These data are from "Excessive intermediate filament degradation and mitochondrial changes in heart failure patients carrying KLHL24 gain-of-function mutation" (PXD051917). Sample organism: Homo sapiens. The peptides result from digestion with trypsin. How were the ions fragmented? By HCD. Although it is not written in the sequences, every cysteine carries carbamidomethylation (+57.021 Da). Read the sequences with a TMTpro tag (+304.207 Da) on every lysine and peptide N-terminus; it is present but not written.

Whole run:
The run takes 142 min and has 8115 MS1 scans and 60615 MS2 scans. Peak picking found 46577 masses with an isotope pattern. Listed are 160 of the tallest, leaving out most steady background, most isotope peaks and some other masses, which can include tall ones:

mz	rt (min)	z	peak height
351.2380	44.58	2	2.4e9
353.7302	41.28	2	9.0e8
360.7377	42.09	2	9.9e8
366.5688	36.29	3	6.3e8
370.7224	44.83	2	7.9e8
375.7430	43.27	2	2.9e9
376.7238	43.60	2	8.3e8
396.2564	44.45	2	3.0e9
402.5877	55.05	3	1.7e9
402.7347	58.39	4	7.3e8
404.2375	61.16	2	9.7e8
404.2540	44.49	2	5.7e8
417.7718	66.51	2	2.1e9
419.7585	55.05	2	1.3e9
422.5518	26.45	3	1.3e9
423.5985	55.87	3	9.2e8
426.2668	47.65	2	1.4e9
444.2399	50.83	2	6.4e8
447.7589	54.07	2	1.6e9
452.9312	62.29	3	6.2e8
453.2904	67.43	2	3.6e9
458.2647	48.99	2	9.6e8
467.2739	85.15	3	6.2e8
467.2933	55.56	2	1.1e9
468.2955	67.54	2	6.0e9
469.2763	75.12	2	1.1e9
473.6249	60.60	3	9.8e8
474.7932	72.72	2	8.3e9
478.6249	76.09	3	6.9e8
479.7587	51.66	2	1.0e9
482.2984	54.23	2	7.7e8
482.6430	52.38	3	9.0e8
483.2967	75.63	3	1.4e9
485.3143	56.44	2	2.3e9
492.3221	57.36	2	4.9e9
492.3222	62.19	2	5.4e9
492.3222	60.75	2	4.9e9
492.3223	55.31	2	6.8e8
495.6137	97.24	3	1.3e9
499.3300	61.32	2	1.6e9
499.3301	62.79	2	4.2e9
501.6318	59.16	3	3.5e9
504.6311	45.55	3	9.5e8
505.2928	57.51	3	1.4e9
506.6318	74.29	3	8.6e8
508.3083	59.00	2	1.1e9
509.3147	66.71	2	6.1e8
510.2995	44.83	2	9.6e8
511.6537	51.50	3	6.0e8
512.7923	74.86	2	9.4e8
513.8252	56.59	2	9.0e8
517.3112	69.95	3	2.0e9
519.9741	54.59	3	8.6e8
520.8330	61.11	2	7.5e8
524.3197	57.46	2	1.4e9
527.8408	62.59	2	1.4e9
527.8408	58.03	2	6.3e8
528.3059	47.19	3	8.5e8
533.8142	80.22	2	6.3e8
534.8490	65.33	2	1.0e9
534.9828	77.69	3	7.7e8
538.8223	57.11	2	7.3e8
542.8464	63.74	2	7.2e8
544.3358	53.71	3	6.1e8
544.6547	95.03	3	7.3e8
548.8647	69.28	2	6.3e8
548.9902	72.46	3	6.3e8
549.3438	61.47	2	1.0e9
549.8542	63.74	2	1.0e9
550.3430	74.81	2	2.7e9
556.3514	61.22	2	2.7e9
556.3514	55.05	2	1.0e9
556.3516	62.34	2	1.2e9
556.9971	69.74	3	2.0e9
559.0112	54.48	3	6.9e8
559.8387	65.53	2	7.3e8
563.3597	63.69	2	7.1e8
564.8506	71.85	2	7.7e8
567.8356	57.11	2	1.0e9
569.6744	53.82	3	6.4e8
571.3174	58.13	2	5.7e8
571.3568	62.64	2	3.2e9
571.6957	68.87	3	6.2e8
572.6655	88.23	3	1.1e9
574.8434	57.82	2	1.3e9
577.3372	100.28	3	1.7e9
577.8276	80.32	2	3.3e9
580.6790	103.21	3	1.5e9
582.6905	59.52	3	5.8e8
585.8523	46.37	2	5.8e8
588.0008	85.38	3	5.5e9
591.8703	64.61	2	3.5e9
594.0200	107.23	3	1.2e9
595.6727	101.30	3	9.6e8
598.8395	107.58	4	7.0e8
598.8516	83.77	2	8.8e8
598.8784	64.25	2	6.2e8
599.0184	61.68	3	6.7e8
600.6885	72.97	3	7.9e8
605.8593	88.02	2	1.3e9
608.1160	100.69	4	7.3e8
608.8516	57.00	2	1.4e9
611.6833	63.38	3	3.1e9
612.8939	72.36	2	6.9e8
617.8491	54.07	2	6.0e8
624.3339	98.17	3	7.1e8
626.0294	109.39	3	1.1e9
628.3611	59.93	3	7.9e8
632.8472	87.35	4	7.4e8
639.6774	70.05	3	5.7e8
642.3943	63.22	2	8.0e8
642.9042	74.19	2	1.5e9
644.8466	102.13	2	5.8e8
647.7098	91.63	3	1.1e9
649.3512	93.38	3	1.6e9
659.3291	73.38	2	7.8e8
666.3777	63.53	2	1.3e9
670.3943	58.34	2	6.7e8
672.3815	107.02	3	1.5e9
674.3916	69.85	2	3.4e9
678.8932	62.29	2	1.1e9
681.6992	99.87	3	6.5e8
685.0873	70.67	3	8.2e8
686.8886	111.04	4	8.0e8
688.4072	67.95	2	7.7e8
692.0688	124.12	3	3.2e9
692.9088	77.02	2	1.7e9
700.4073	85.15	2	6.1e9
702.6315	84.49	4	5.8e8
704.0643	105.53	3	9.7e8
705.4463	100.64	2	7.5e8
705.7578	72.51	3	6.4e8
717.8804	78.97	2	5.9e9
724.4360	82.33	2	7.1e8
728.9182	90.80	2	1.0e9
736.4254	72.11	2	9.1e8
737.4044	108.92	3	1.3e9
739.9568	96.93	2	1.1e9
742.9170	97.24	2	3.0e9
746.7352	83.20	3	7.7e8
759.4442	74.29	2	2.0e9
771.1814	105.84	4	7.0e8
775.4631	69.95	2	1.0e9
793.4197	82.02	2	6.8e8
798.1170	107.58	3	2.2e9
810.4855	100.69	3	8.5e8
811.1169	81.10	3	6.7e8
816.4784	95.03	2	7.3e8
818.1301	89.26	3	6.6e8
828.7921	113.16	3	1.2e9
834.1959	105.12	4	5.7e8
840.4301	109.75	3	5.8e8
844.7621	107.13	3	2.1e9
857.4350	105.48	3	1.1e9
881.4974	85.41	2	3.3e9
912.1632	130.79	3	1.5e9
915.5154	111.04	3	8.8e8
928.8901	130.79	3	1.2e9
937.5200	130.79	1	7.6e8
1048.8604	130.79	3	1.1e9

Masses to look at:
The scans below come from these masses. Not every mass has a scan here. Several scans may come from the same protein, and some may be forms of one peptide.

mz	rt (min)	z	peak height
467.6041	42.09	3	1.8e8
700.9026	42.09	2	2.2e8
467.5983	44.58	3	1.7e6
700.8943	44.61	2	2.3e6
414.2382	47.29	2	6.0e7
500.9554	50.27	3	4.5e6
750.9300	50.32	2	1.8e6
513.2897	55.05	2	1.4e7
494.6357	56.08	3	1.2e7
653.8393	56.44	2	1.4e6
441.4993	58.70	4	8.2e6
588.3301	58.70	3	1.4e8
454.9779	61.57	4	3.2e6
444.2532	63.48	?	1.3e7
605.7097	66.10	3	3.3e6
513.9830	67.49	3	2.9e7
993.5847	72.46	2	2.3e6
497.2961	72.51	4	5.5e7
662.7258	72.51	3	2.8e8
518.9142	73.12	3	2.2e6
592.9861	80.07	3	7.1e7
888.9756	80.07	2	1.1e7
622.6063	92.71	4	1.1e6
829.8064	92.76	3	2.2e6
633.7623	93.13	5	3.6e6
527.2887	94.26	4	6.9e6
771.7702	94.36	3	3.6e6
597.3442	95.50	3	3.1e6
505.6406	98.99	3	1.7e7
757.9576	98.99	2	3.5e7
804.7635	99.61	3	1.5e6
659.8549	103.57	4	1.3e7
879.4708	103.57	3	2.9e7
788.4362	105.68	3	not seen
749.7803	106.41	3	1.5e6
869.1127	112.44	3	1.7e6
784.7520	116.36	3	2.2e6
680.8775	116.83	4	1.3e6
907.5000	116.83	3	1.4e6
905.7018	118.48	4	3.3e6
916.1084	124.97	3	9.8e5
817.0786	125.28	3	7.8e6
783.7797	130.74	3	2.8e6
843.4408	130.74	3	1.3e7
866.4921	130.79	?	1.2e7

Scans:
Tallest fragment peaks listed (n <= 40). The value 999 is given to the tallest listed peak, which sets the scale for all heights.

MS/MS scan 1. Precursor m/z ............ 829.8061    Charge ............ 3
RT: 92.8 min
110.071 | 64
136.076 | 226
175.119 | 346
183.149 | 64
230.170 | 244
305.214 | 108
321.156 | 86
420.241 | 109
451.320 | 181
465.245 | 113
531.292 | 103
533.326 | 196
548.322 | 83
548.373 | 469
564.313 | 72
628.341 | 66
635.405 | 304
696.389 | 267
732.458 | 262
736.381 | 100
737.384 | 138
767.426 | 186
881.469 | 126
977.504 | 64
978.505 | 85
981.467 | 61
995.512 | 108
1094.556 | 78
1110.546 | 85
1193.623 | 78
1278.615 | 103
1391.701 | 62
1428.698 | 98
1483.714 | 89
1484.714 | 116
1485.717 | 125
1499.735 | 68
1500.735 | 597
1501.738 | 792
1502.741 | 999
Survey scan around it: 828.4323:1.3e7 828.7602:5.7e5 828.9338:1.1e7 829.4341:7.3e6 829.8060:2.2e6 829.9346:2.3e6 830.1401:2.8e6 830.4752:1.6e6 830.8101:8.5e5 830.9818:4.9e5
What each peak is:
451.320: y1 +K
305.214: whole tag
ID: EKNQWQLSADDLK
Estimated confidence: 0.60
Protein: 2',3'-cyclic-nucleotide 3'-phosphodiesterase (CNP, P09543), if the peptide is right

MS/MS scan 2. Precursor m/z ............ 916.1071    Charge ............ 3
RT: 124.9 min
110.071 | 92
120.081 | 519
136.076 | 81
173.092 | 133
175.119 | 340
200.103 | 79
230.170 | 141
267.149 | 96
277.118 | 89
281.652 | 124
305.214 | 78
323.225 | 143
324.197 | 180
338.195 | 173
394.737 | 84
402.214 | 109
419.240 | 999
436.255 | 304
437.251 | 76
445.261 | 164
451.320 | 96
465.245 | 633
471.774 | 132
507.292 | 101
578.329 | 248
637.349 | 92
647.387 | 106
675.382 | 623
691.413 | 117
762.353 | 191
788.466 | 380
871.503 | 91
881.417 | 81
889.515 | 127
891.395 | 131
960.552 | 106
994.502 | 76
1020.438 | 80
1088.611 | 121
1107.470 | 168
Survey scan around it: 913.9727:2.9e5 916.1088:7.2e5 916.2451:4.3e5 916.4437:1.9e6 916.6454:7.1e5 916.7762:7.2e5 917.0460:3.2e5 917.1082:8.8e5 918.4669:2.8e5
What each peak is:
175.119: y1 +R
419.240: y3 +PF
762.353: y7
891.395: y8 +E
1020.438: y9 +E
1107.470: y10 +S
465.245: b1 +C
675.382: b3 +PL
788.466: b4 +L
889.515: b5 +T
960.552: b6 +A
1088.611: b7 +Q
402.214: y3-NH3
871.503: b5-H2O
437.251: a1
647.387: a3
173.092: int(TA)
200.103: int(AQ)
277.118: int(FE)
120.081: immonium F
305.214: whole tag
ID: CPLLTAQFFEQSEEGGNDPFR
Estimated confidence: 0.99
Protein: Glomulin (GLMN, Q92990)

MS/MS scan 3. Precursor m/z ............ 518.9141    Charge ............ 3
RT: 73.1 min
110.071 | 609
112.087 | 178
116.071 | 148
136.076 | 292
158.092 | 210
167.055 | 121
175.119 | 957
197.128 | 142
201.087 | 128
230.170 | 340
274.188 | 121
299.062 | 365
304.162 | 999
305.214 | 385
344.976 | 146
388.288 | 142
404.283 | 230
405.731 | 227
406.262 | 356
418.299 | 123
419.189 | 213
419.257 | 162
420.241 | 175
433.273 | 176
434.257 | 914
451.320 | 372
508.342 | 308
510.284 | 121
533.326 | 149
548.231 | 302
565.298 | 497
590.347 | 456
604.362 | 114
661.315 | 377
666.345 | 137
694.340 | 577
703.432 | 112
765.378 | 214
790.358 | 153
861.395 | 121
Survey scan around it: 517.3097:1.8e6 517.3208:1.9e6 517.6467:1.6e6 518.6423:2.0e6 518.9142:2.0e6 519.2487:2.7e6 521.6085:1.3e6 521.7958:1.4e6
What each peak is:
175.119: y1 +R
304.162: y2 +E
419.189: y3 +D
548.231: y4 +E
661.315: y5 +L
790.358: y6 +E
861.395: y7 +A
434.257: b1 +E
565.298: b2 +M
694.340: b3 +E
765.378: b4 +A
158.092: y1-NH3
406.262: a1
666.345: a3
201.087: int(EA)
112.087: immonium R-NH3
305.214: whole tag
ID: EMEAELEDER
Estimated confidence: 0.99
Protein: Myosin-9 (MYH9, P35579)

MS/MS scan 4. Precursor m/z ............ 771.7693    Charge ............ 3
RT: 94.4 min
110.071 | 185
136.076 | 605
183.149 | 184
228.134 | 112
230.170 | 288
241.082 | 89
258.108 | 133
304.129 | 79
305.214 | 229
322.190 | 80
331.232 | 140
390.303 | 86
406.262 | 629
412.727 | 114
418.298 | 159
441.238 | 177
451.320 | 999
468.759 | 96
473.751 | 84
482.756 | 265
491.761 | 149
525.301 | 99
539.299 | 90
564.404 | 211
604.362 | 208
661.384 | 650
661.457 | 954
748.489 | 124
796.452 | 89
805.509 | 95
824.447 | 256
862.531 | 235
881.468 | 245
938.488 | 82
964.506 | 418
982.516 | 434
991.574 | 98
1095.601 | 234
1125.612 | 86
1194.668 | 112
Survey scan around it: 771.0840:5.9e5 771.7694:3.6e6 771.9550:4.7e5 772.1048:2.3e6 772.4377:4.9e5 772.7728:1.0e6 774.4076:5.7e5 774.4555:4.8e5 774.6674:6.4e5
What each peak is:
451.320: y1 +K
564.404: y2 +I
661.457: y3 +P
331.232: y3^2
748.489: y4 +S
805.509: y5 +G
862.531: y6 +G
991.574: y7 +E
406.262: b1 +T
604.362: b3 +PT
661.384: b4 +G
824.447: b5 +Y
881.468: b6 +G
982.516: b7 +T
1095.601: b8 +L
1194.668: b9 +V
964.506: b7-H2O
796.452: a5
228.134: int(VQ)
258.108: int(QE)
136.076: immonium Y
305.214: whole tag
ID: TPTGYGTLVQEGGSPIK
Estimated confidence: 0.99
Protein: Succinyl-CoA:3-ketoacid coenzyme A transferase 1, mitochondrial (OXCT1, P55809)

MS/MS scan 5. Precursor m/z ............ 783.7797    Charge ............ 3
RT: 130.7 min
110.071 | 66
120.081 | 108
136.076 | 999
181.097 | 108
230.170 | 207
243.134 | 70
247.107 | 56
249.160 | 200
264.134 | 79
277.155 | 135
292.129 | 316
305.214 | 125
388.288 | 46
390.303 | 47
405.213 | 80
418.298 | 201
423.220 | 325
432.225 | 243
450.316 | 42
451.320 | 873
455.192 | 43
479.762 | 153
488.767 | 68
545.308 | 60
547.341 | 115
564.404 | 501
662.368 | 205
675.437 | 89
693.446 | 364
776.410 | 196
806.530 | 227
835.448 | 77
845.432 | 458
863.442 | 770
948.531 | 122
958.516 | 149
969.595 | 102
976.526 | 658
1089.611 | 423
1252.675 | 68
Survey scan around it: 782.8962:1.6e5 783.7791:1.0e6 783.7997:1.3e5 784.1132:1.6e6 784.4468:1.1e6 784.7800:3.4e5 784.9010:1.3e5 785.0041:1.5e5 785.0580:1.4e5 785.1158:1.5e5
What each peak is:
451.320: y1 +K
564.404: y2 +I
693.446: y3 +E
806.530: y4 +L
969.595: y5 +Y
418.298: b1 +I
547.341: b2 +E
662.368: b3 +D
776.410: b4 +N
863.442: b5 +S
976.526: b6 +L
1089.611: b7 +L
1252.675: b8 +Y
675.437: y3-H2O
845.432: b5-H2O
958.516: b6-H2O
390.303: a1
835.448: a5
948.531: a6
243.134: int(LE)
249.160: int(LY-CO)
264.134: int(YQ-CO)
277.155: int(LY)
292.129: int(YQ)
405.213: int(LYQ)
455.192: int(YQY)
136.076: immonium Y
305.214: whole tag
ID: IEDNSLLYQYLEIK
Estimated confidence: 0.99
Protein: Glomulin (GLMN, Q92990)

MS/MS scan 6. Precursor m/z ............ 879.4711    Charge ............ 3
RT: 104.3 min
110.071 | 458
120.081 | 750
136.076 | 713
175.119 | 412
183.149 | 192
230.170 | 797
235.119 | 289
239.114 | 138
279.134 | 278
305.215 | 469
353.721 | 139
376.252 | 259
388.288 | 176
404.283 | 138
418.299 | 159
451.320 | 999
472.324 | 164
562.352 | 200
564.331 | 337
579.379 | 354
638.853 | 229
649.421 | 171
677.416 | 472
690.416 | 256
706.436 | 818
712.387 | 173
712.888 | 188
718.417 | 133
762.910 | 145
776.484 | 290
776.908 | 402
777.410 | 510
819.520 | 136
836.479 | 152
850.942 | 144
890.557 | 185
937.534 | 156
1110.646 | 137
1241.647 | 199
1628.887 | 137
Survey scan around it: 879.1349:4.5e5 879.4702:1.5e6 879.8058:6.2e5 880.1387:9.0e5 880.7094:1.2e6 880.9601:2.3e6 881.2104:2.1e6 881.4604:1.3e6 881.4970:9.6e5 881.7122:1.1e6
What each peak is:
451.320: y1 +K
579.379: y2 +Q
836.479: y4 +EQ
937.534: y5 +T
718.417: b3 +QRE
638.853: b9^2
712.387: b10^2 +F
776.908: b11^2 +E
562.352: y2-NH3
690.416: a3
120.081: immonium F
305.215: whole tag
712.888: b10^2 M+1
777.410: b11^2 M+1
ID: QREPGLGFSFEFTEQQK
Estimated confidence: 0.99
Protein: Medium-chain specific acyl-CoA dehydrogenase, mitochondrial (ACADM, P11310)

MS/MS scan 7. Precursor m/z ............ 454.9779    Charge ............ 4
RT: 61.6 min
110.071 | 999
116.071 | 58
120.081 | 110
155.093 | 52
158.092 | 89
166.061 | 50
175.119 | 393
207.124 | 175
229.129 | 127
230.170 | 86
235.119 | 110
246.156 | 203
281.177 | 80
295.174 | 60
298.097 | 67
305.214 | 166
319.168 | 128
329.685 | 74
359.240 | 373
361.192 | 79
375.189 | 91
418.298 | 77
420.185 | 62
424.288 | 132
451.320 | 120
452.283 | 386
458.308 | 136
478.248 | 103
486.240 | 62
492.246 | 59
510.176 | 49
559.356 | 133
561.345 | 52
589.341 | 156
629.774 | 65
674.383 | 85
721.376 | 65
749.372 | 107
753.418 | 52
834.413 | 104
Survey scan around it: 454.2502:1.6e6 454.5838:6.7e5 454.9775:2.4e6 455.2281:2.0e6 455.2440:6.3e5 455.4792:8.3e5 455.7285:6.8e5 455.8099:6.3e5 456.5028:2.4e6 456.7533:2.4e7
What each peak is:
175.119: y1 +R
246.156: y2 +A
359.240: y3 +I
458.308: y4 +V
559.356: y5 +T
674.383: y6 +D
834.413: y7 +C
486.240: y8^2 +H
452.283: b1 +F
589.341: b2 +H
295.174: b2^2
749.372: b3 +C
375.189: b3^2
492.246: b5^2 +PH
629.774: b7^2 +CD
420.185: b7^3
158.092: y1-NH3
229.129: y2-NH3
424.288: a1
561.345: a2
721.376: a3
207.124: int(PH-CO)
235.119: int(PH)
298.097: int(HC)
510.176: int(PHCD)
110.071: immonium H
120.081: immonium F
305.214: whole tag
ID: FHCPHCDTVIAR
Estimated confidence: 0.99
Protein: Transcriptional repressor CTCF (CTCF, P49711)

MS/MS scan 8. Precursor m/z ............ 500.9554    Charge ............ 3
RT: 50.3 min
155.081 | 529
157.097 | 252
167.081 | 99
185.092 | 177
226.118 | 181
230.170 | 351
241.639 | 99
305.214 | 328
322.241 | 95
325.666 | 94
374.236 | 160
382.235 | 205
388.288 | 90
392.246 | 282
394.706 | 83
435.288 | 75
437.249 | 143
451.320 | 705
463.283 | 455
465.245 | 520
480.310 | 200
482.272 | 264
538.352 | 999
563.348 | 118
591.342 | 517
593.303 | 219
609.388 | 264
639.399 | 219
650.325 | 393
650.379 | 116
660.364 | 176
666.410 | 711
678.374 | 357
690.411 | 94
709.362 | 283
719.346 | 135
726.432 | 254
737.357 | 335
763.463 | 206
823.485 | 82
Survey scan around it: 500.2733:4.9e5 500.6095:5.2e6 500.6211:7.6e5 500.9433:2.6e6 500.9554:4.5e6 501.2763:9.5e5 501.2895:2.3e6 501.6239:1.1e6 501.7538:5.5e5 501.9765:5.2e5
What each peak is:
451.320: y1 +K
538.352: y2 +S
639.399: y3 +T
726.432: y4 +S
823.485: y5 +P
392.246: b1 +S
463.283: b2 +A
591.342: b3 +Q
678.374: b4 +S
660.364: b4-H2O
435.288: a2
563.348: a3
650.379: a4
305.214: whole tag
ID: SAQSPSTSK
Estimated confidence: 0.99
Protein: E3 ubiquitin-protein ligase TRIP12 (TRIP12, Q14669)
Another precursor seems to contribute: CQGSPGASK (3+, m/z 500.61): b2 593.303, y3 609.388, b3 650.325, y4 666.410, b4 737.357, y5 763.463

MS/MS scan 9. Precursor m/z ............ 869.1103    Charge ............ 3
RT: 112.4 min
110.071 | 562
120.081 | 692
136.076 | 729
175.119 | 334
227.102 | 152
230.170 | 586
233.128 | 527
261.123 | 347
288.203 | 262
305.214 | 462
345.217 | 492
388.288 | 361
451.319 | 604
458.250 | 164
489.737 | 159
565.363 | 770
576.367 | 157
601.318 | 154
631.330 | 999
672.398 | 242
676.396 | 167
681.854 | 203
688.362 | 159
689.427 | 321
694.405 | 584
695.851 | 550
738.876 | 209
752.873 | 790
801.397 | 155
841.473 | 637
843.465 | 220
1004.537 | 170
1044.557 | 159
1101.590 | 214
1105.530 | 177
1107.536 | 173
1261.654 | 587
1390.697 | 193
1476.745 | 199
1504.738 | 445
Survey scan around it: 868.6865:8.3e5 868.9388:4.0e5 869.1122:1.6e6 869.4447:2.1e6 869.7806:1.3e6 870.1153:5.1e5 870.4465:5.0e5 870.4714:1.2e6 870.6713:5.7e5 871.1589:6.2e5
What each peak is:
451.319: y1 +K
565.363: y2 +N
694.405: y3 +E
841.473: y4 +F
1004.537: y5 +Y
1101.590: y6 +P
689.427: b3 +RID
345.217: b3^2
1261.654: b7
631.330: b7^2
1390.697: b8 +E
695.851: b8^2
1504.738: b9 +N
752.873: b9^2
801.397: b10^2 +P
676.396: y3-H2O
672.398: b3-NH3
1476.745: a9
233.128: int(PY-CO)
261.123: int(PY)
120.081: immonium F
136.076: immonium Y
305.214: whole tag
ID: RIDFYFDENPYFENK
Estimated confidence: 0.99
Protein: Protein SET (SET, Q01105) (or a close relative)

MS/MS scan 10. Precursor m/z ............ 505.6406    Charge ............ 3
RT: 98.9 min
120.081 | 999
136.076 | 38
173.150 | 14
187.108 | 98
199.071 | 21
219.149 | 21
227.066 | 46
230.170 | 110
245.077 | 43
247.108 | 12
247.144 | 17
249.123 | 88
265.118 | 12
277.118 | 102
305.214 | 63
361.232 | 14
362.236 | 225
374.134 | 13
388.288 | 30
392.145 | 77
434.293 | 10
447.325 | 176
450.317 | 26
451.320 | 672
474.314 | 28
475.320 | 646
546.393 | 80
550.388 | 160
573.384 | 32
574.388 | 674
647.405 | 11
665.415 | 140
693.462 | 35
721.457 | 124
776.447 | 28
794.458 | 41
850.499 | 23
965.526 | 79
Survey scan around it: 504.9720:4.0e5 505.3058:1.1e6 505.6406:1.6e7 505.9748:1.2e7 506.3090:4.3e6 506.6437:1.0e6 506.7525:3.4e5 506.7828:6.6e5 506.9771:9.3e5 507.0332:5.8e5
What each peak is:
451.320: y1 +K
550.388: y2 +V
665.415: y3 +D
794.458: y4 +E
362.236: b1 +G
475.320: b2 +I
574.388: b3 +V
721.457: b4 +F
850.499: b5 +E
965.526: b6 +D
434.293: y1-NH3
647.405: y3-H2O
776.447: y4-H2O
447.325: a2
546.393: a3
693.462: a4
219.149: int(VF-CO)
227.066: int(ED-H2O)
245.077: int(ED)
247.144: int(VF)
249.123: int(FE-CO)
277.118: int(FE)
374.134: int(FED-H2O)
392.145: int(FED)
120.081: immonium F
305.214: whole tag
ID: GIVFEDVK
Estimated confidence: 0.99
Protein: Medium-chain specific acyl-CoA dehydrogenase, mitochondrial (ACADM, P11310)

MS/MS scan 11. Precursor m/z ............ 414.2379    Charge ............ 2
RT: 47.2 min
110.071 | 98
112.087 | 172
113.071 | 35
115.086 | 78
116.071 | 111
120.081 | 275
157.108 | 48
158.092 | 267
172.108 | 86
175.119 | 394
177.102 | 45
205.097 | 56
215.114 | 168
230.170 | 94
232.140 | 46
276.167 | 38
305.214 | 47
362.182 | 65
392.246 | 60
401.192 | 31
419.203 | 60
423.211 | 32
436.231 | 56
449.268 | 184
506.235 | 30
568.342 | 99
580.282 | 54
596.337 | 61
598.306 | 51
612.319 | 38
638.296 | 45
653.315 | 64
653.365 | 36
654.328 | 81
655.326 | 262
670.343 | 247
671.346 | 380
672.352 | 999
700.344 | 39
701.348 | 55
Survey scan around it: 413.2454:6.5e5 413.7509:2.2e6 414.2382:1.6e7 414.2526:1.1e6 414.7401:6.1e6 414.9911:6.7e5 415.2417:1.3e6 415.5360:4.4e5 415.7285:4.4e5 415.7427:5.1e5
What each peak is: no ion series assigned
ID: none found

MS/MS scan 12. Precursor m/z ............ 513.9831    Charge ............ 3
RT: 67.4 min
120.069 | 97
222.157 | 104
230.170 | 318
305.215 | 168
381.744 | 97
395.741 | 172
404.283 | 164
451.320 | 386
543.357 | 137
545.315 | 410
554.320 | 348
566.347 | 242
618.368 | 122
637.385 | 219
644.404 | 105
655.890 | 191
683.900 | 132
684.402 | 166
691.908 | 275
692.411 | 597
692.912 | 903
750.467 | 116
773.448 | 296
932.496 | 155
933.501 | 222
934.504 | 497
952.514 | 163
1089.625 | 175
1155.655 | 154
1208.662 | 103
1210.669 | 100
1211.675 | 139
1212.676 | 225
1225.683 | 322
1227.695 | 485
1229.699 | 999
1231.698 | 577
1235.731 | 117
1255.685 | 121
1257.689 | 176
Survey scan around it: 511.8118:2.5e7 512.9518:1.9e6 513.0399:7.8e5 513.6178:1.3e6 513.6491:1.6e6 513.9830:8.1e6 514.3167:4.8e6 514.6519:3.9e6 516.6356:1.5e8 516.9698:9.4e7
What each peak is:
451.320: y1 +K
566.347: y2 +D
637.385: y3 +A
750.467: y4 +L
404.283: b1 +V
395.741: b4^2 +RTE
1089.625: b7 +LAD
545.315: b7^2
543.357: b2-NH3
644.404: b3-NH3
773.448: b4-NH3
305.215: whole tag
ID: VRTELADK
Estimated confidence: 0.99
Protein: Myosin-9 (MYH9, P35579)

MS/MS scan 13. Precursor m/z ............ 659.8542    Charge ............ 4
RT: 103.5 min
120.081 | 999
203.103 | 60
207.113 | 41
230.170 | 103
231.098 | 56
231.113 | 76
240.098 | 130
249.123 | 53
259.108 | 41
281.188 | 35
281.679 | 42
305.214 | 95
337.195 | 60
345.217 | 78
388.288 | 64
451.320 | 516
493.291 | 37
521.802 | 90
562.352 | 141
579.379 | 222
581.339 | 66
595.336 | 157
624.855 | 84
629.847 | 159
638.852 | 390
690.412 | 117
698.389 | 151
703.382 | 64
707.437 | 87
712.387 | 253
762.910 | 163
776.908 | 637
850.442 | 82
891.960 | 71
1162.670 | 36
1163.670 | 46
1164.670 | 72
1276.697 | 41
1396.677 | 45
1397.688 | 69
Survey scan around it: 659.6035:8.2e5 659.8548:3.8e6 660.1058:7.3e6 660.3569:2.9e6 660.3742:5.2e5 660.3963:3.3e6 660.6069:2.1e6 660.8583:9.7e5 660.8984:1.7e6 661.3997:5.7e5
Same neutral mass as scan 6, in a different charge state. The peaks in common include scan 6's b9^2, b10^2, b11^2, y1 and y2.
What each peak is:
451.320: y1 +K
579.379: y2 +Q
707.437: y3 +Q
493.291: b6^2
521.802: b7^2 +G
595.336: b8^2 +F
1276.697: b9 +S
638.852: b9^2
712.387: b10^2 +F
776.908: b11^2 +E
850.442: b12^2 +F
562.352: y2-NH3
281.679: y2-NH3^2
629.847: b9-H2O^2
703.382: b10-H2O^2
891.960: b13-H2O^2
203.103: int(TE-CO)
231.098: int(TE)
231.113: int(FT-H2O)
249.123: int(FT)
120.081: immonium F
305.214: whole tag
ID: QREPGLGFSFEFTEQQK
Estimated confidence: 0.99
Protein: Medium-chain specific acyl-CoA dehydrogenase, mitochondrial (ACADM, P11310)

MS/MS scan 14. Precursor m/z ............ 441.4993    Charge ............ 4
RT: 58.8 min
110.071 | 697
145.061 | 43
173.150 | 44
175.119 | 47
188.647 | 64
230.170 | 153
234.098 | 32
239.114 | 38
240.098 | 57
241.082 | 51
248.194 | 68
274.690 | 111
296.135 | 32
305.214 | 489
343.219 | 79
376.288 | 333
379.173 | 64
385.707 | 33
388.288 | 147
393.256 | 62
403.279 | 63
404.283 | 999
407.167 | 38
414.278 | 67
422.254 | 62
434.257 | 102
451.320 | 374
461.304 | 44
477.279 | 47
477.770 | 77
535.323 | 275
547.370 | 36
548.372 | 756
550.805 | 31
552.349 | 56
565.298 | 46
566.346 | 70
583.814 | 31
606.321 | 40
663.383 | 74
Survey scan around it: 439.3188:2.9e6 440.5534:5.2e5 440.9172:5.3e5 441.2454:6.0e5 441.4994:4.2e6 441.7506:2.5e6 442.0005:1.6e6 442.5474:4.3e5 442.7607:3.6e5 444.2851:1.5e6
What each peak is:
451.320: y1 +K
548.372: y2 +P
274.690: y2^2
343.219: y3^2 +H
422.254: y5^2 +GT
550.805: y7^2 +EQ
404.283: b1 +V
535.323: b2 +M
663.383: b3 +Q
477.279: y6-H2O^2
477.770: y6-NH3^2
606.321: y8-NH3^2
376.288: a1
239.114: int(TH)
296.135: int(GTH)
110.071: immonium H
305.214: whole tag
ID: VMQEQGTHPK
Estimated confidence: 0.99
Protein: Myosin-9 (MYH9, P35579)

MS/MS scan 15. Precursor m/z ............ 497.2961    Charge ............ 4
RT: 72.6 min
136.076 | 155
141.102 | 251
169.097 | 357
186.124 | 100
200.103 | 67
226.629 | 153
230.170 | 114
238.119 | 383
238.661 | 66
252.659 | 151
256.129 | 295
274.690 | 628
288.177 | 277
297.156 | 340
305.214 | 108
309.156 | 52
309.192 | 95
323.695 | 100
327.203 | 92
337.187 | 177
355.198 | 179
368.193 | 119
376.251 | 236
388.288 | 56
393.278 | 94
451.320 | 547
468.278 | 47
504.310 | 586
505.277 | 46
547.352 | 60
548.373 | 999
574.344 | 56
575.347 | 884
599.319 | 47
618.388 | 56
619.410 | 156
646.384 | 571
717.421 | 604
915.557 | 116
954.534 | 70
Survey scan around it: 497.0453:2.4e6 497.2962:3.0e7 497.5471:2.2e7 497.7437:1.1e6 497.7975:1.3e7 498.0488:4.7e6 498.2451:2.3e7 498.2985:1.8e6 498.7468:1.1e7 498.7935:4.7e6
What each peak is:
451.320: y1 +K
548.373: y2 +P
274.690: y2^2
619.410: y3 +A
915.557: y6 +PAQ
376.251: b1 +A
504.310: b2 +Q
575.347: b3 +A
646.384: b4 +A
717.421: b5 +A
954.534: b8-H2O
547.352: a3
618.388: a4
141.102: int(AP-CO)
169.097: int(AP)
200.103: int(QA)
238.119: int(PAS-H2O)
256.129: int(PAS)
297.156: int(PAQ)
355.198: int(PASV)
368.193: int(PAQA)
305.214: whole tag
ID: AQAAAPASVPAQAPK
Estimated confidence: 0.99
Protein: Large ribosomal subunit protein eL29 (RPL29, P47914)

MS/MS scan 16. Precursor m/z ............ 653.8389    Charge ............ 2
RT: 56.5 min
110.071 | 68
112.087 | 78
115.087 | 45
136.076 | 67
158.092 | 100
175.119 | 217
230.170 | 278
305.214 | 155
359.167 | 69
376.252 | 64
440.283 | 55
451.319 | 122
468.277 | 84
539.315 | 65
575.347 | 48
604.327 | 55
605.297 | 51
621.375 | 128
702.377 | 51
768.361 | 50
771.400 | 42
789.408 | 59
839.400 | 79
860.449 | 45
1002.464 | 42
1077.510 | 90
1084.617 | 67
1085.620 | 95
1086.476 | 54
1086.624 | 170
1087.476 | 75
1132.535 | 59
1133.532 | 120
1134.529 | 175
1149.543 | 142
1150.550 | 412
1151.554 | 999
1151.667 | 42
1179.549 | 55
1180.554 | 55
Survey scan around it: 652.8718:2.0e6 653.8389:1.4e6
What each peak is:
175.119: y1 +R
605.297: y7
768.361: y8 +Y
839.400: y9 +A
468.277: b1 +Y
539.315: b2 +A
702.377: b3 +Y
789.408: b4 +S
860.449: b5 +A
158.092: y1-NH3
359.167: y4-NH3
771.400: b4-H2O
440.283: a1
112.087: immonium R-NH3
136.076: immonium Y
305.214: whole tag
ID: YAYSAASGGR
Estimated confidence: 0.99
Protein: Integrin alpha-2 (ITGA2, P17301)

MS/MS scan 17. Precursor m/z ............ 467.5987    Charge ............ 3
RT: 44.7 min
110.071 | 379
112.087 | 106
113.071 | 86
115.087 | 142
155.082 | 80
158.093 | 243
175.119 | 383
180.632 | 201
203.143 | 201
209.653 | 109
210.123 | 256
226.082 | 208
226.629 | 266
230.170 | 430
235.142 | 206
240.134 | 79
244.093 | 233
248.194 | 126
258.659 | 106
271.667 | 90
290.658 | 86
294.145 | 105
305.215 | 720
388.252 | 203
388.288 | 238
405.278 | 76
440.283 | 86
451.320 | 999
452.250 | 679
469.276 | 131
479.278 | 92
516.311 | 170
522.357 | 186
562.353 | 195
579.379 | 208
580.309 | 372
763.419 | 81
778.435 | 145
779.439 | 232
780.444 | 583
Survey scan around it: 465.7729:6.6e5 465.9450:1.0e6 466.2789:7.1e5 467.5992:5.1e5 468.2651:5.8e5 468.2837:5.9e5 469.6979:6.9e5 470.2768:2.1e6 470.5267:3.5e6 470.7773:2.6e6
What each peak is:
451.320: y1 +K
522.357: y2 +A
452.250: b1 +M[+15.9949]
580.309: b2 +Q
516.311: b2-CH4SO
305.215: whole tag
ID: M[+15.9949]QANNAK
Estimated confidence: 0.99
Protein: Large ribosomal subunit protein eL29 (RPL29, P47914)

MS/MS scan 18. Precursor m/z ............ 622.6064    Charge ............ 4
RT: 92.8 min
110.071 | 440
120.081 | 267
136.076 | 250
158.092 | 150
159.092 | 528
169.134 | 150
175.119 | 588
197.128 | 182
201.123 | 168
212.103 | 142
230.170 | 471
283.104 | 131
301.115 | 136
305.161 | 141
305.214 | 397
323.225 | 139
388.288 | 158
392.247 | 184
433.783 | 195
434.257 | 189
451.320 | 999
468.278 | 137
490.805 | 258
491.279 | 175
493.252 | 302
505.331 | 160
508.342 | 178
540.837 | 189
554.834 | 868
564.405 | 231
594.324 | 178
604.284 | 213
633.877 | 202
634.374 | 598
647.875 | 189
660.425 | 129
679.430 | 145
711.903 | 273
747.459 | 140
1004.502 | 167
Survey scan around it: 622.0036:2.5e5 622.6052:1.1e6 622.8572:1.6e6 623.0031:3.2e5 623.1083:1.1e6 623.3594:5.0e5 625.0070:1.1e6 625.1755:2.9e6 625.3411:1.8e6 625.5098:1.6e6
What each peak is:
451.320: y1 +K
564.405: y2 +L
679.430: y3 +D
434.257: b1 +E
433.783: b2^2 +K
490.805: b3^2 +N
554.834: b4^2 +Q
647.875: b5^2 +W
711.903: b6^2 +Q
159.092: immonium W
305.214: whole tag
ID: EKNQWQLSADDLK
Estimated confidence: 0.99
Protein: 2',3'-cyclic-nucleotide 3'-phosphodiesterase (CNP, P09543)

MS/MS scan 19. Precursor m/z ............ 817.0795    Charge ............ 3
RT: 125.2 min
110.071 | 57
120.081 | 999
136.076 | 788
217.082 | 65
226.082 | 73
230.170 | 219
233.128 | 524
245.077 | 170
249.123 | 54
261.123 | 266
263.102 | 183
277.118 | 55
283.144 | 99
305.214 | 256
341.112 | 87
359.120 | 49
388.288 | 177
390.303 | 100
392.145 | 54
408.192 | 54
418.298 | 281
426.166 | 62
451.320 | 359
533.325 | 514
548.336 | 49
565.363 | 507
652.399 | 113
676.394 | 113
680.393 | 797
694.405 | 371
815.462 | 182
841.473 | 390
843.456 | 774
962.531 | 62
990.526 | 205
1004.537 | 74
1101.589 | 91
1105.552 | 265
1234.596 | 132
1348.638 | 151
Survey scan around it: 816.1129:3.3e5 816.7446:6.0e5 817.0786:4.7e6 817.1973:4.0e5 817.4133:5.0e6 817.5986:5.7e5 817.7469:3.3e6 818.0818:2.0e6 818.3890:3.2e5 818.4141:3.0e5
Relative to scan 9, the neutral mass is about 156.09 Da lighter. Recurring here: scan 9's y1, y2, y3, y4, y5 and y6. Shifted by that mass: scan 9's b3 to 533.325 (b2 here), b7 to 1105.552 (b6 here), b8 to 1234.596 (b7 here), b9 to 1348.638 (b8 here).
What each peak is:
451.320: y1 +K
565.363: y2 +N
694.405: y3 +E
841.473: y4 +F
1004.537: y5 +Y
1101.589: y6 +P
418.298: b1 +I
533.325: b2 +D
680.393: b3 +F
843.456: b4 +Y
990.526: b5 +F
1105.552: b6 +D
1234.596: b7 +E
1348.638: b8 +N
548.336: y2-NH3
676.394: y3-H2O
390.303: a1
652.399: a3
815.462: a4
962.531: a5
217.082: int(DE-CO)
233.128: int(PY-CO)
245.077: int(DE)
249.123: int(FE-CO)
261.123: int(PY)
263.102: int(DF)
277.118: int(FE)
359.120: int(DEN)
392.145: int(FDE)
408.192: int(PYF)
426.166: int(DFY)
120.081: immonium F
136.076: immonium Y
305.214: whole tag
ID: IDFYFDENPYFENK
Estimated confidence: 0.99
Protein: Protein SET (SET, Q01105) (or a close relative)

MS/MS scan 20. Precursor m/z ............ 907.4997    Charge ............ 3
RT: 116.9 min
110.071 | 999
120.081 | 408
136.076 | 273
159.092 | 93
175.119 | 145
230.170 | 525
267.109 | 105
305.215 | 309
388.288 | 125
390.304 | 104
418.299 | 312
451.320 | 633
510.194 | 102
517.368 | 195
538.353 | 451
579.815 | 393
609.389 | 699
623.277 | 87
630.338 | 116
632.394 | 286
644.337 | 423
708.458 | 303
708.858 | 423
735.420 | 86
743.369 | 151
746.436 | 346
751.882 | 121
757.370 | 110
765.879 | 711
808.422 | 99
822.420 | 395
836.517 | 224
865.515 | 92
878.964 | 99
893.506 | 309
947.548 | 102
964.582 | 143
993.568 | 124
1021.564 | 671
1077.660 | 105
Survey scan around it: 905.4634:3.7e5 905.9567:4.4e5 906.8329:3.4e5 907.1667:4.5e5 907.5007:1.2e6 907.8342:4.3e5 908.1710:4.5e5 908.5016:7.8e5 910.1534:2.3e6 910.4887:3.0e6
What each peak is:
451.320: y1 +K
538.353: y2 +S
609.389: y3 +A
708.458: y4 +V
836.517: y5 +Q
964.582: y6 +Q
1077.660: y7 +L
418.299: b1 +L
517.368: b2 +V
632.394: b3 +D
746.436: b4 +N
893.506: b5 +F
1021.564: b6 +Q
579.815: b7^2 +H
644.337: b8^2 +E
708.858: b9^2 +E
765.879: b10^2 +N
822.420: b11^2 +L
878.964: b12^2 +L
947.548: y6-NH3
757.370: b10-NH3^2
390.304: a1
865.515: a5
993.568: a6
267.109: int(HE)
510.194: int(HEEN)
110.071: immonium H
120.081: immonium F
305.215: whole tag
ID: LVDNFQHEENLLQQVASK
Estimated confidence: 0.99
Protein: E3 ubiquitin-protein ligase TRIP12 (TRIP12, Q14669)

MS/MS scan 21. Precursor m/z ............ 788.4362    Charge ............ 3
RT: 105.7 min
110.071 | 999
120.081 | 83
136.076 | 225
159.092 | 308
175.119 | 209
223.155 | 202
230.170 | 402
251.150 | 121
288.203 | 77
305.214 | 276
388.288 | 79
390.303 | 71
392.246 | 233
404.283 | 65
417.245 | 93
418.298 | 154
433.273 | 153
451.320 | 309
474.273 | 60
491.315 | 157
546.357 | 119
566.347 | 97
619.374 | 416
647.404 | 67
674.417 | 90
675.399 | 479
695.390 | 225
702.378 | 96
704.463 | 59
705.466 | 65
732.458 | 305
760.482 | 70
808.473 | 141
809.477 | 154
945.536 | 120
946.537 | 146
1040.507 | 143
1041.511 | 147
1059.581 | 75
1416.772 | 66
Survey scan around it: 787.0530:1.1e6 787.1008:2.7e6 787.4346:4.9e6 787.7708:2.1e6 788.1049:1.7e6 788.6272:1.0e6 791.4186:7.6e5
What each peak is: no ion series assigned
ID: unidentified

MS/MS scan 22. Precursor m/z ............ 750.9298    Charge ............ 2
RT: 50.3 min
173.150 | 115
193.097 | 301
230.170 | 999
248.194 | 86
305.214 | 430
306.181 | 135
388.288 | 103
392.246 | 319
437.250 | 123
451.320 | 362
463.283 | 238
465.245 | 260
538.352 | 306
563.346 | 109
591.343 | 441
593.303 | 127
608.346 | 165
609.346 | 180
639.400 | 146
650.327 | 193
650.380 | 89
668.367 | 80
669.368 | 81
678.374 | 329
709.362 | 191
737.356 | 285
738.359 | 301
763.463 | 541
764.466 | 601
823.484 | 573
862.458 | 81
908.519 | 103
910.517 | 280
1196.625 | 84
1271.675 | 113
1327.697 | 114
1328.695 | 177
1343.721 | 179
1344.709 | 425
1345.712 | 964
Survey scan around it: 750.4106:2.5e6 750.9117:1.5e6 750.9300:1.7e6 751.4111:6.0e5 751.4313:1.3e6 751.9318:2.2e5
The same neutral mass as scan 8, in a different charge state and at about the same time. The peaks in common include scan 8's b1, b2, b3, b4, y1, y2, y3 and y5.
What each peak is:
451.320: y1 +K
538.352: y2 +S
639.400: y3 +T
823.484: y5 +PS
910.517: y6 +S
392.246: b1 +S
463.283: b2 +A
591.343: b3 +Q
678.374: b4 +S
862.458: b6 +PS
563.346: a3
650.380: a4
305.214: whole tag
ID: SAQSPSTSK
Estimated confidence: 0.99
Protein: E3 ubiquitin-protein ligase TRIP12 (TRIP12, Q14669)

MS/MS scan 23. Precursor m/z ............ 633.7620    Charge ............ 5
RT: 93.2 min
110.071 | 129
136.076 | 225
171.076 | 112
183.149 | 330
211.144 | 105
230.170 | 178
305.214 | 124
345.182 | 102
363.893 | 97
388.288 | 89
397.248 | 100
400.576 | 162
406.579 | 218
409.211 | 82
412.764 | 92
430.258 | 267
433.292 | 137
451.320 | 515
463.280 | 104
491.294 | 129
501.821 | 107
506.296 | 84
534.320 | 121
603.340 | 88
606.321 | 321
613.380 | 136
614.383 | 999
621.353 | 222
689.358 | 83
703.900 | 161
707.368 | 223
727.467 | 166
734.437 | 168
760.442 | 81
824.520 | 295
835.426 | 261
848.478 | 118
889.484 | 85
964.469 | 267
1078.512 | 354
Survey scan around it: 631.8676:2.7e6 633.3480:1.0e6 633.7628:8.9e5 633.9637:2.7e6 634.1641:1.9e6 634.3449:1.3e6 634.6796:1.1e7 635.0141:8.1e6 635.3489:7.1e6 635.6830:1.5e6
What each peak is:
703.900: y9^2
760.442: y10^2 +L
889.484: y12^2 +EE
433.292: b2^2 +QK
501.821: b3^2 +H
363.893: b4^3 +S
406.579: b5^3 +Q
430.258: b6^3 +A
463.280: b7^3 +V
506.296: b8^3 +E
110.071: immonium H
305.214: whole tag
ID: QKHSQAVEELAEQLEQTKR
Estimated confidence: 0.99
Protein: Myosin-9 (MYH9, P35579)
Another precursor seems to contribute: WDTQENPIYK (3+, m/z 634.68): y1 451.320, b2 606.321, y2 614.383, b3 707.368, y3 727.467, y4 824.520, b4 835.426, b5 964.469, b6 1078.512

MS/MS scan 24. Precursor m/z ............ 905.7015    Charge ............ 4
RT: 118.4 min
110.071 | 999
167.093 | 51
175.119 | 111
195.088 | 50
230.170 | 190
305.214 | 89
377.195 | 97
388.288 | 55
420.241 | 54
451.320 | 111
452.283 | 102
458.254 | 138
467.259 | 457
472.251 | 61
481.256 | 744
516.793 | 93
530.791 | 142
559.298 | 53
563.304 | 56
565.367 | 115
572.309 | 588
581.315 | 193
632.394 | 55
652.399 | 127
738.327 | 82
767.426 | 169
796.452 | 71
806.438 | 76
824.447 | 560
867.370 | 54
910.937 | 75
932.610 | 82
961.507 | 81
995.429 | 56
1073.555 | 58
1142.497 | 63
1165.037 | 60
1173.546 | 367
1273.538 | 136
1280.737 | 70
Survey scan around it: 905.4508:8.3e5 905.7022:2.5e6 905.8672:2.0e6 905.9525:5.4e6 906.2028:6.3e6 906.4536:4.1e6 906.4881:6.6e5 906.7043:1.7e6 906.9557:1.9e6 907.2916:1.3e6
What each peak is:
175.119: y1 +R
377.195: y3 +AM
738.327: y6 +TME
867.370: y7 +E
995.429: y8 +Q
1142.497: y9 +F
1273.538: y10 +M
910.937: y12^2 +KD
1173.546: y17^2
452.283: b1 +F
565.367: b2 +L
652.399: b3 +S
767.426: b4 +N[+0.9840]
824.447: b5 +G
961.507: b6 +H
481.256: b6^2
530.791: b7^2 +V
581.315: b8^2 +T
1165.037: y17-NH3^2
806.438: b5-H2O
472.251: b6-H2O^2
572.309: b8-H2O^2
796.452: a5
167.093: int(GH-CO)
195.088: int(GH)
110.071: immonium H
305.214: whole tag
ID: FLSN[+0.9840]GHVTIPGQQDKDMFQETMEAMR
Estimated confidence: 0.99
Protein: Myosin-9 (MYH9, P35579)

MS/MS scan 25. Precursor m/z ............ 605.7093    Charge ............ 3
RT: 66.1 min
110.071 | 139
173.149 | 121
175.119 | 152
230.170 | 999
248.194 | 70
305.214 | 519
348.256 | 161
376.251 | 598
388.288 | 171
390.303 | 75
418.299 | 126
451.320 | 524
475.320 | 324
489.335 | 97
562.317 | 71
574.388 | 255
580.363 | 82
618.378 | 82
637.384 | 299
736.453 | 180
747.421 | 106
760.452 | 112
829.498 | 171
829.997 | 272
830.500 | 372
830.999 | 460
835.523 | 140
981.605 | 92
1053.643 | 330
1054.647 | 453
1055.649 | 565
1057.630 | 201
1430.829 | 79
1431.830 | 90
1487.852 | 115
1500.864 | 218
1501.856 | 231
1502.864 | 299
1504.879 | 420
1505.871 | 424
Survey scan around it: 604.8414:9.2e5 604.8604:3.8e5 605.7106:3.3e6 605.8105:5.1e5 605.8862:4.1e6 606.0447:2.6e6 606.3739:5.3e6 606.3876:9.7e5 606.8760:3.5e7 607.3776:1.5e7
What each peak is:
451.320: y1 +K
376.251: b1 +A
489.335: b2 +I
618.378: b3 +E
747.421: b4 +E
348.256: a1
305.214: whole tag
ID: AIEEANKK
Estimated confidence: 0.98
Protein: Myocardial zonula adherens protein (MYZAP, P0CAP1)

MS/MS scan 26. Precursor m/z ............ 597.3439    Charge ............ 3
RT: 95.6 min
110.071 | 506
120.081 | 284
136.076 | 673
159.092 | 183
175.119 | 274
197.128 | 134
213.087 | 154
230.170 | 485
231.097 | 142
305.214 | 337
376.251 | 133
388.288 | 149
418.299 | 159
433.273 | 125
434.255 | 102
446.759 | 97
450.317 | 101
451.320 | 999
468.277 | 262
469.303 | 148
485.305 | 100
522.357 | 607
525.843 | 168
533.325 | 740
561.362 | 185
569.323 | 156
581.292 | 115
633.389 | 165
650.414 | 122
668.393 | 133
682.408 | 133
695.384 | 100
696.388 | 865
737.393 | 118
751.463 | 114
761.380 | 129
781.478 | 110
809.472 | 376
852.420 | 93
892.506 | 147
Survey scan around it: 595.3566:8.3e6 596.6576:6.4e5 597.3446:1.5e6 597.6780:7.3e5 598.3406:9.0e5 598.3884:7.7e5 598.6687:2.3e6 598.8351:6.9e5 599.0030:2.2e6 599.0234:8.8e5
What each peak is:
451.320: y1 +K
522.357: y2 +A
650.414: y3 +Q
751.463: y4 +T
418.299: b1 +L
533.325: b2 +D
696.388: b3 +Y
809.472: b4 +L
633.389: y3-NH3
892.506: b5-H2O
668.393: a3
781.478: a4
213.087: int(TE-H2O)
231.097: int(TE)
136.076: immonium Y
305.214: whole tag
ID: LDYLTETQAK
Estimated confidence: 0.99
Protein: Myocardial zonula adherens protein (MYZAP, P0CAP1)

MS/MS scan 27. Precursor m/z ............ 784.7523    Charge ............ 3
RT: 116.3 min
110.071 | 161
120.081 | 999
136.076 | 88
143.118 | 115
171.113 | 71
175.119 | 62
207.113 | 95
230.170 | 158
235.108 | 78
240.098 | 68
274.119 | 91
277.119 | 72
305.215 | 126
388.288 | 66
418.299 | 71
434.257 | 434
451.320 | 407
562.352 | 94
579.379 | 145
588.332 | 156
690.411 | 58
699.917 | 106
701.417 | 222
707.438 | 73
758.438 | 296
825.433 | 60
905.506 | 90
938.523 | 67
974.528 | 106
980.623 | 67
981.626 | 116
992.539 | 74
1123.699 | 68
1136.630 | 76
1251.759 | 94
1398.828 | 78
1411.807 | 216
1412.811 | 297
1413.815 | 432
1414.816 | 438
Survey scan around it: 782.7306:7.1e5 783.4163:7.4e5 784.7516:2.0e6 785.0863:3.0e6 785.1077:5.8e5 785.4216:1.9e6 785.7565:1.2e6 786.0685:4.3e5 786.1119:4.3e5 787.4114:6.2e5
Compared with scan 13, this peptide measures about 284.15 Da lighter. The peaks in common include that scan's y1, y2 and y3. Shifted by that mass: scan 13's b9 to 992.539 (b7 here).
What each peak is:
451.320: y1 +K
579.379: y2 +Q
707.438: y3 +Q
434.257: b1 +E
588.332: b3 +PG
701.417: b4 +L
758.438: b5 +G
905.506: b6 +F
992.539: b7 +S
562.352: y2-NH3
690.411: y3-NH3
974.528: b7-H2O
143.118: int(GL-CO)
171.113: int(GL)
207.113: int(FS-CO)
235.108: int(FS)
277.119: int(FE)
120.081: immonium F
305.215: whole tag
ID: EPGLGFSFEFTEQQK
Estimated confidence: 0.99
Protein: Medium-chain specific acyl-CoA dehydrogenase, mitochondrial (ACADM, P11310)

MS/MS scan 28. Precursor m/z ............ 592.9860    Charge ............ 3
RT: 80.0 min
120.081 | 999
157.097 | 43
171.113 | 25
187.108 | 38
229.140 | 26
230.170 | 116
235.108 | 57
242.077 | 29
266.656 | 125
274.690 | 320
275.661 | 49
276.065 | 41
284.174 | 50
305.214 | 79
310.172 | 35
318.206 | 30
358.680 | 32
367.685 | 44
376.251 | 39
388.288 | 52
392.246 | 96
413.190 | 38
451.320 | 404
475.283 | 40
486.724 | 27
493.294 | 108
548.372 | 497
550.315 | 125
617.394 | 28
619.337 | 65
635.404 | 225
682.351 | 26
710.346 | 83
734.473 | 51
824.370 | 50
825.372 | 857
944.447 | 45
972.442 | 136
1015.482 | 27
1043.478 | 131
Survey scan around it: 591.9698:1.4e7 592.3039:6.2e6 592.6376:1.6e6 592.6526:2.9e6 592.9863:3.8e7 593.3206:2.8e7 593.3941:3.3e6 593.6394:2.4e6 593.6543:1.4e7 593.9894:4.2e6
What each peak is:
451.320: y1 +K
548.372: y2 +P
274.690: y2^2
635.404: y3 +S
318.206: y3^2
734.473: y4 +V
392.246: b1 +S
493.294: b2 +T
550.315: b3 +G
710.346: b4 +C
825.372: b5 +D
972.442: b6 +F
1043.478: b7 +A
617.394: y3-H2O
475.283: b2-H2O
682.351: a4
944.447: a6
1015.482: a7
171.113: int(AV)
187.108: int(VS)
276.065: int(CD)
120.081: immonium F
305.214: whole tag
ID: STGCDFAVSPK
Estimated confidence: 0.99
Protein: Succinyl-CoA:3-ketoacid coenzyme A transferase 1, mitochondrial (OXCT1, P55809)

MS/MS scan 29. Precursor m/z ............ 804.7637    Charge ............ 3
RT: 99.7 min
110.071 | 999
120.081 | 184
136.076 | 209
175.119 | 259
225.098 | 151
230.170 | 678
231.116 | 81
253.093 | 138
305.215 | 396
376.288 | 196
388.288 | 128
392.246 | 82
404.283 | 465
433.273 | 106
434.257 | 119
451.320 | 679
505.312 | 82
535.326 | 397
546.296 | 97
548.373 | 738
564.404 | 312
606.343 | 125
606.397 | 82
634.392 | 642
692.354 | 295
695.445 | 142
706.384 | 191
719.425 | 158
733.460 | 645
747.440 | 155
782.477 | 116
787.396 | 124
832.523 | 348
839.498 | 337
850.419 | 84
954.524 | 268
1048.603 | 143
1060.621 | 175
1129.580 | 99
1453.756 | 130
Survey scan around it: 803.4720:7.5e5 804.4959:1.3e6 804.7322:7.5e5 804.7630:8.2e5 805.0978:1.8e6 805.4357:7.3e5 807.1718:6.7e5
What each peak is:
451.320: y1 +K
564.404: y2 +L
695.445: y3 +M
782.477: y4 +S
839.498: y5 +G
954.524: y6 +D
546.296: y7^2 +H
404.283: b1 +V
535.326: b2 +M
634.392: b3 +V
733.460: b4 +V
832.523: b5 +V
1048.603: b7 +TD
787.396: b12^2
850.419: b14-H2O^2
376.288: a1
606.397: a3
225.098: int(SH)
231.116: int(MV)
253.093: int(HD)
110.071: immonium H
305.215: whole tag
ID: VMVVVTDGESHDGSMLK
Estimated confidence: 0.99
Protein: Integrin alpha-2 (ITGA2, P17301)

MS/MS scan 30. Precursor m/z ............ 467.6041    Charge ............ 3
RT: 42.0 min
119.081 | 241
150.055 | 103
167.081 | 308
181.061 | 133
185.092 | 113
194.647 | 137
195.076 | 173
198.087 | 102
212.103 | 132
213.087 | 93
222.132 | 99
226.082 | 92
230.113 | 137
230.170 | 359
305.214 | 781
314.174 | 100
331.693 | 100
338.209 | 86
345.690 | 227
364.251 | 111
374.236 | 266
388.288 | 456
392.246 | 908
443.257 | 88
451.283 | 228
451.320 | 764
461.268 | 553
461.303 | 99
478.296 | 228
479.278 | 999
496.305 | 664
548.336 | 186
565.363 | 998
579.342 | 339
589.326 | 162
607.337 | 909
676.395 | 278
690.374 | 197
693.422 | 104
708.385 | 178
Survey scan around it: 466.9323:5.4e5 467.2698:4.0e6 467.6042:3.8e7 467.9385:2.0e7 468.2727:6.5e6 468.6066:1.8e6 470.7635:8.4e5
What each peak is:
451.320: y1 +K
565.363: y2 +N
693.422: y3 +Q
392.246: b1 +S
479.278: b2 +S
607.337: b3 +Q
708.385: b4 +T
548.336: y2-NH3
676.395: y3-NH3
461.268: b2-H2O
589.326: b3-H2O
690.374: b4-H2O
364.251: a1
451.283: a2
579.342: a3
212.103: int(QT-H2O)
230.113: int(QT)
305.214: whole tag
ID: SSQTQNK
Estimated confidence: 0.99
Protein: Protein SET (SET, Q01105) (or a close relative)

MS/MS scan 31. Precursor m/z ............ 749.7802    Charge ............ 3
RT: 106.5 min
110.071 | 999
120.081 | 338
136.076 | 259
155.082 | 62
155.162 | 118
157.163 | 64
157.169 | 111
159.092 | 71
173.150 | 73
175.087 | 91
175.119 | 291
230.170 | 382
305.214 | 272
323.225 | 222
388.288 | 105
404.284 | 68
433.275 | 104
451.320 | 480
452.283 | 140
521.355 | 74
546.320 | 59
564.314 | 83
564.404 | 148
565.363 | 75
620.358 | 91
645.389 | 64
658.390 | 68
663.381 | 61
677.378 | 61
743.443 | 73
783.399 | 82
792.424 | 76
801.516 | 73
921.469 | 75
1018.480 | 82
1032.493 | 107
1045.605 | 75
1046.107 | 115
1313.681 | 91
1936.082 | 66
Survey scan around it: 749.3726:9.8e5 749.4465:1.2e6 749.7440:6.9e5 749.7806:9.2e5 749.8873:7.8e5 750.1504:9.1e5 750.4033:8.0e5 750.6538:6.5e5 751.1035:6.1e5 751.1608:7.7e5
What each peak is:
451.320: y1 +K
433.275: b1 +Q
564.314: b2 +M
663.381: b3 +V
792.424: b4 +E
921.469: b5 +E
743.443: prec-H2O^3
305.214: whole tag
ID: QMVEEIESLKK picked at isotope +1
Estimated confidence: 0.95
Protein: Myocardial zonula adherens protein (MYZAP, P0CAP1)

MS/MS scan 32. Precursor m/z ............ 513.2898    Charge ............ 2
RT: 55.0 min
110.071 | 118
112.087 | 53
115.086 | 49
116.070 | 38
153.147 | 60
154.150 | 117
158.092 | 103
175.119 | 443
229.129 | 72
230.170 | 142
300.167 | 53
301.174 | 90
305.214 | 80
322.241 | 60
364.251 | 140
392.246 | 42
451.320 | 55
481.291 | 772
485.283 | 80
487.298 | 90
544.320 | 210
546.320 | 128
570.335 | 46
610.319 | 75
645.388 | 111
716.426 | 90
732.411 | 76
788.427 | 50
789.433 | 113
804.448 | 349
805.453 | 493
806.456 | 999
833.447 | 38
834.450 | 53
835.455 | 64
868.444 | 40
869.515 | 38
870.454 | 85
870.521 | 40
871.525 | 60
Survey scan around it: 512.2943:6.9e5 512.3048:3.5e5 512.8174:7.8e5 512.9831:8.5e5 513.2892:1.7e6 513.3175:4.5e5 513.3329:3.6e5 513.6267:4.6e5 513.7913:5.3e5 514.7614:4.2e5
What each peak is:
175.119: y1 +R
487.298: y5
392.246: b1 +S
610.319: b3 +M[+15.9949]A
158.092: y1-NH3
229.129: y2-NH3
300.167: y3-NH3
570.335: y6-CH4SO
546.320: b3-CH4SO
645.388: b4-CH4SO
716.426: b5-CH4SO
833.447: b6-H2O
364.251: a1
481.291: prec-CH4SO^2
112.087: immonium R-NH3
305.214: whole tag
ID: SM[+15.9949]AVAAR
Estimated confidence: 0.99
Protein: Myosin-9 (MYH9, P35579) (or a close relative)

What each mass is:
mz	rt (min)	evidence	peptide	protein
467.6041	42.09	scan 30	SSQTQNK	SET (or a close relative)
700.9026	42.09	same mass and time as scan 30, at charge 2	SSQTQNK	SET (or a close relative)
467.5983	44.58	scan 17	M[+15.9949]QANNAK	RPL29
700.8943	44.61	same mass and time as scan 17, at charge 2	M[+15.9949]QANNAK	RPL29
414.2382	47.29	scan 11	unlabelled	-
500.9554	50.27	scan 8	SAQSPSTSK	TRIP12
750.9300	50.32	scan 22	SAQSPSTSK	TRIP12
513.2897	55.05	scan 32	SM[+15.9949]AVAAR	MYH9 (or a close relative)
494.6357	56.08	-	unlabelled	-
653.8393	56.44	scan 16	YAYSAASGGR	ITGA2
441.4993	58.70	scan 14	VMQEQGTHPK	MYH9
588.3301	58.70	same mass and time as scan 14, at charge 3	VMQEQGTHPK	MYH9
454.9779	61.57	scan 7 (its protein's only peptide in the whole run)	FHCPHCDTVIAR	CTCF (rests on one peptide)
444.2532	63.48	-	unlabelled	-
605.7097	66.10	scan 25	AIEEANKK	MYZAP
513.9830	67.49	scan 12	VRTELADK	MYH9
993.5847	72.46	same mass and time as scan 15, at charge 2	AQAAAPASVPAQAPK	RPL29
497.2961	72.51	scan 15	AQAAAPASVPAQAPK	RPL29
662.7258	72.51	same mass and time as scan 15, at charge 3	AQAAAPASVPAQAPK	RPL29
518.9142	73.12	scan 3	EMEAELEDER	MYH9
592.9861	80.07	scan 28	STGCDFAVSPK	OXCT1
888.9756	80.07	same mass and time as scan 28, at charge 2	STGCDFAVSPK	OXCT1
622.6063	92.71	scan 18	EKNQWQLSADDLK	CNP
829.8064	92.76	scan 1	EKNQWQLSADDLK (uncertain)	CNP, if the peptide is right
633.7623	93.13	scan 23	QKHSQAVEELAEQLEQTKR	MYH9
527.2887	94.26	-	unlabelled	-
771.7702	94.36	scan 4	TPTGYGTLVQEGGSPIK	OXCT1
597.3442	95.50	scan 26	LDYLTETQAK	MYZAP
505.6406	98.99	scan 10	GIVFEDVK	ACADM
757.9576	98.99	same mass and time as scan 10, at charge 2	GIVFEDVK	ACADM
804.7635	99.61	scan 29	VMVVVTDGESHDGSMLK	ITGA2
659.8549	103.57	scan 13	QREPGLGFSFEFTEQQK	ACADM
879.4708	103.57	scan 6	QREPGLGFSFEFTEQQK	ACADM
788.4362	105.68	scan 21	unlabelled	-
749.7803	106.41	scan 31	QMVEEIESLKK picked at isotope +1	MYZAP
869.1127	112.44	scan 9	RIDFYFDENPYFENK	SET (or a close relative)
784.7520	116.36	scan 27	EPGLGFSFEFTEQQK	ACADM
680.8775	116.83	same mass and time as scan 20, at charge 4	LVDNFQHEENLLQQVASK	TRIP12
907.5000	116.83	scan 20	LVDNFQHEENLLQQVASK	TRIP12
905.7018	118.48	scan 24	FLSN[+0.9840]GHVTIPGQQDKDMFQETMEAMR	MYH9
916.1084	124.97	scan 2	CPLLTAQFFEQSEEGGNDPFR	GLMN
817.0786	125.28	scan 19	IDFYFDENPYFENK	SET (or a close relative)
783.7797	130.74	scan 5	IEDNSLLYQYLEIK	GLMN
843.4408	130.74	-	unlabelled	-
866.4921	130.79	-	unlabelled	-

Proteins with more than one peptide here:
- Scans 2 and 5: 2 peptides of Glomulin (GLMN, Q92990). These scans cover residues 218-238 and 346-359 of its 594 residues.
- Scans 3, 12, 14, 23, 24 and 32: 6 peptides of Myosin-9 (MYH9, P35579). These scans cover residues 302-327, 546-555, 1192-1210, 1267-1274, 1593-1602 and 1606-1612 of its 1960 residues. 1 of the peptides could also come from a close relative.
- Scans 4 and 28: 2 peptides of Succinyl-CoA:3-ketoacid coenzyme A transferase 1, mitochondrial (OXCT1, P55809). These scans cover residues 157-173 and 501-511 of its 520 residues.
- Scans 6, 10, 13 and 27: 3 peptides of Medium-chain specific acyl-CoA dehydrogenase, mitochondrial (ACADM, P11310). These scans cover residues 30-46 and 249-256 of its 421 residues.
- Scans 8, 20 and 22: 2 peptides of E3 ubiquitin-protein ligase TRIP12 (TRIP12, Q14669). These scans cover residues 124-132 and 629-646 of its 1992 residues.
- Scans 9, 19 and 30: 3 peptides of Protein SET (SET, Q01105). These scans cover residues 136-150 and 183-189 of its 290 residues. Each could also come from a close relative.
- Scans 15 and 17: 2 peptides of Large ribosomal subunit protein eL29 (RPL29, P47914). These scans cover residues 57-63 and 135-149 of its 159 residues.
- Scans 16 and 29: 2 peptides of Integrin alpha-2 (ITGA2, P17301). These scans cover residues 262-271 and 277-293 of its 1181 residues.
- Scans 25, 26 and 31: 3 peptides of Myocardial zonula adherens protein (MYZAP, P0CAP1). These scans cover residues 277-284, 369-379 and 409-418 of its 466 residues.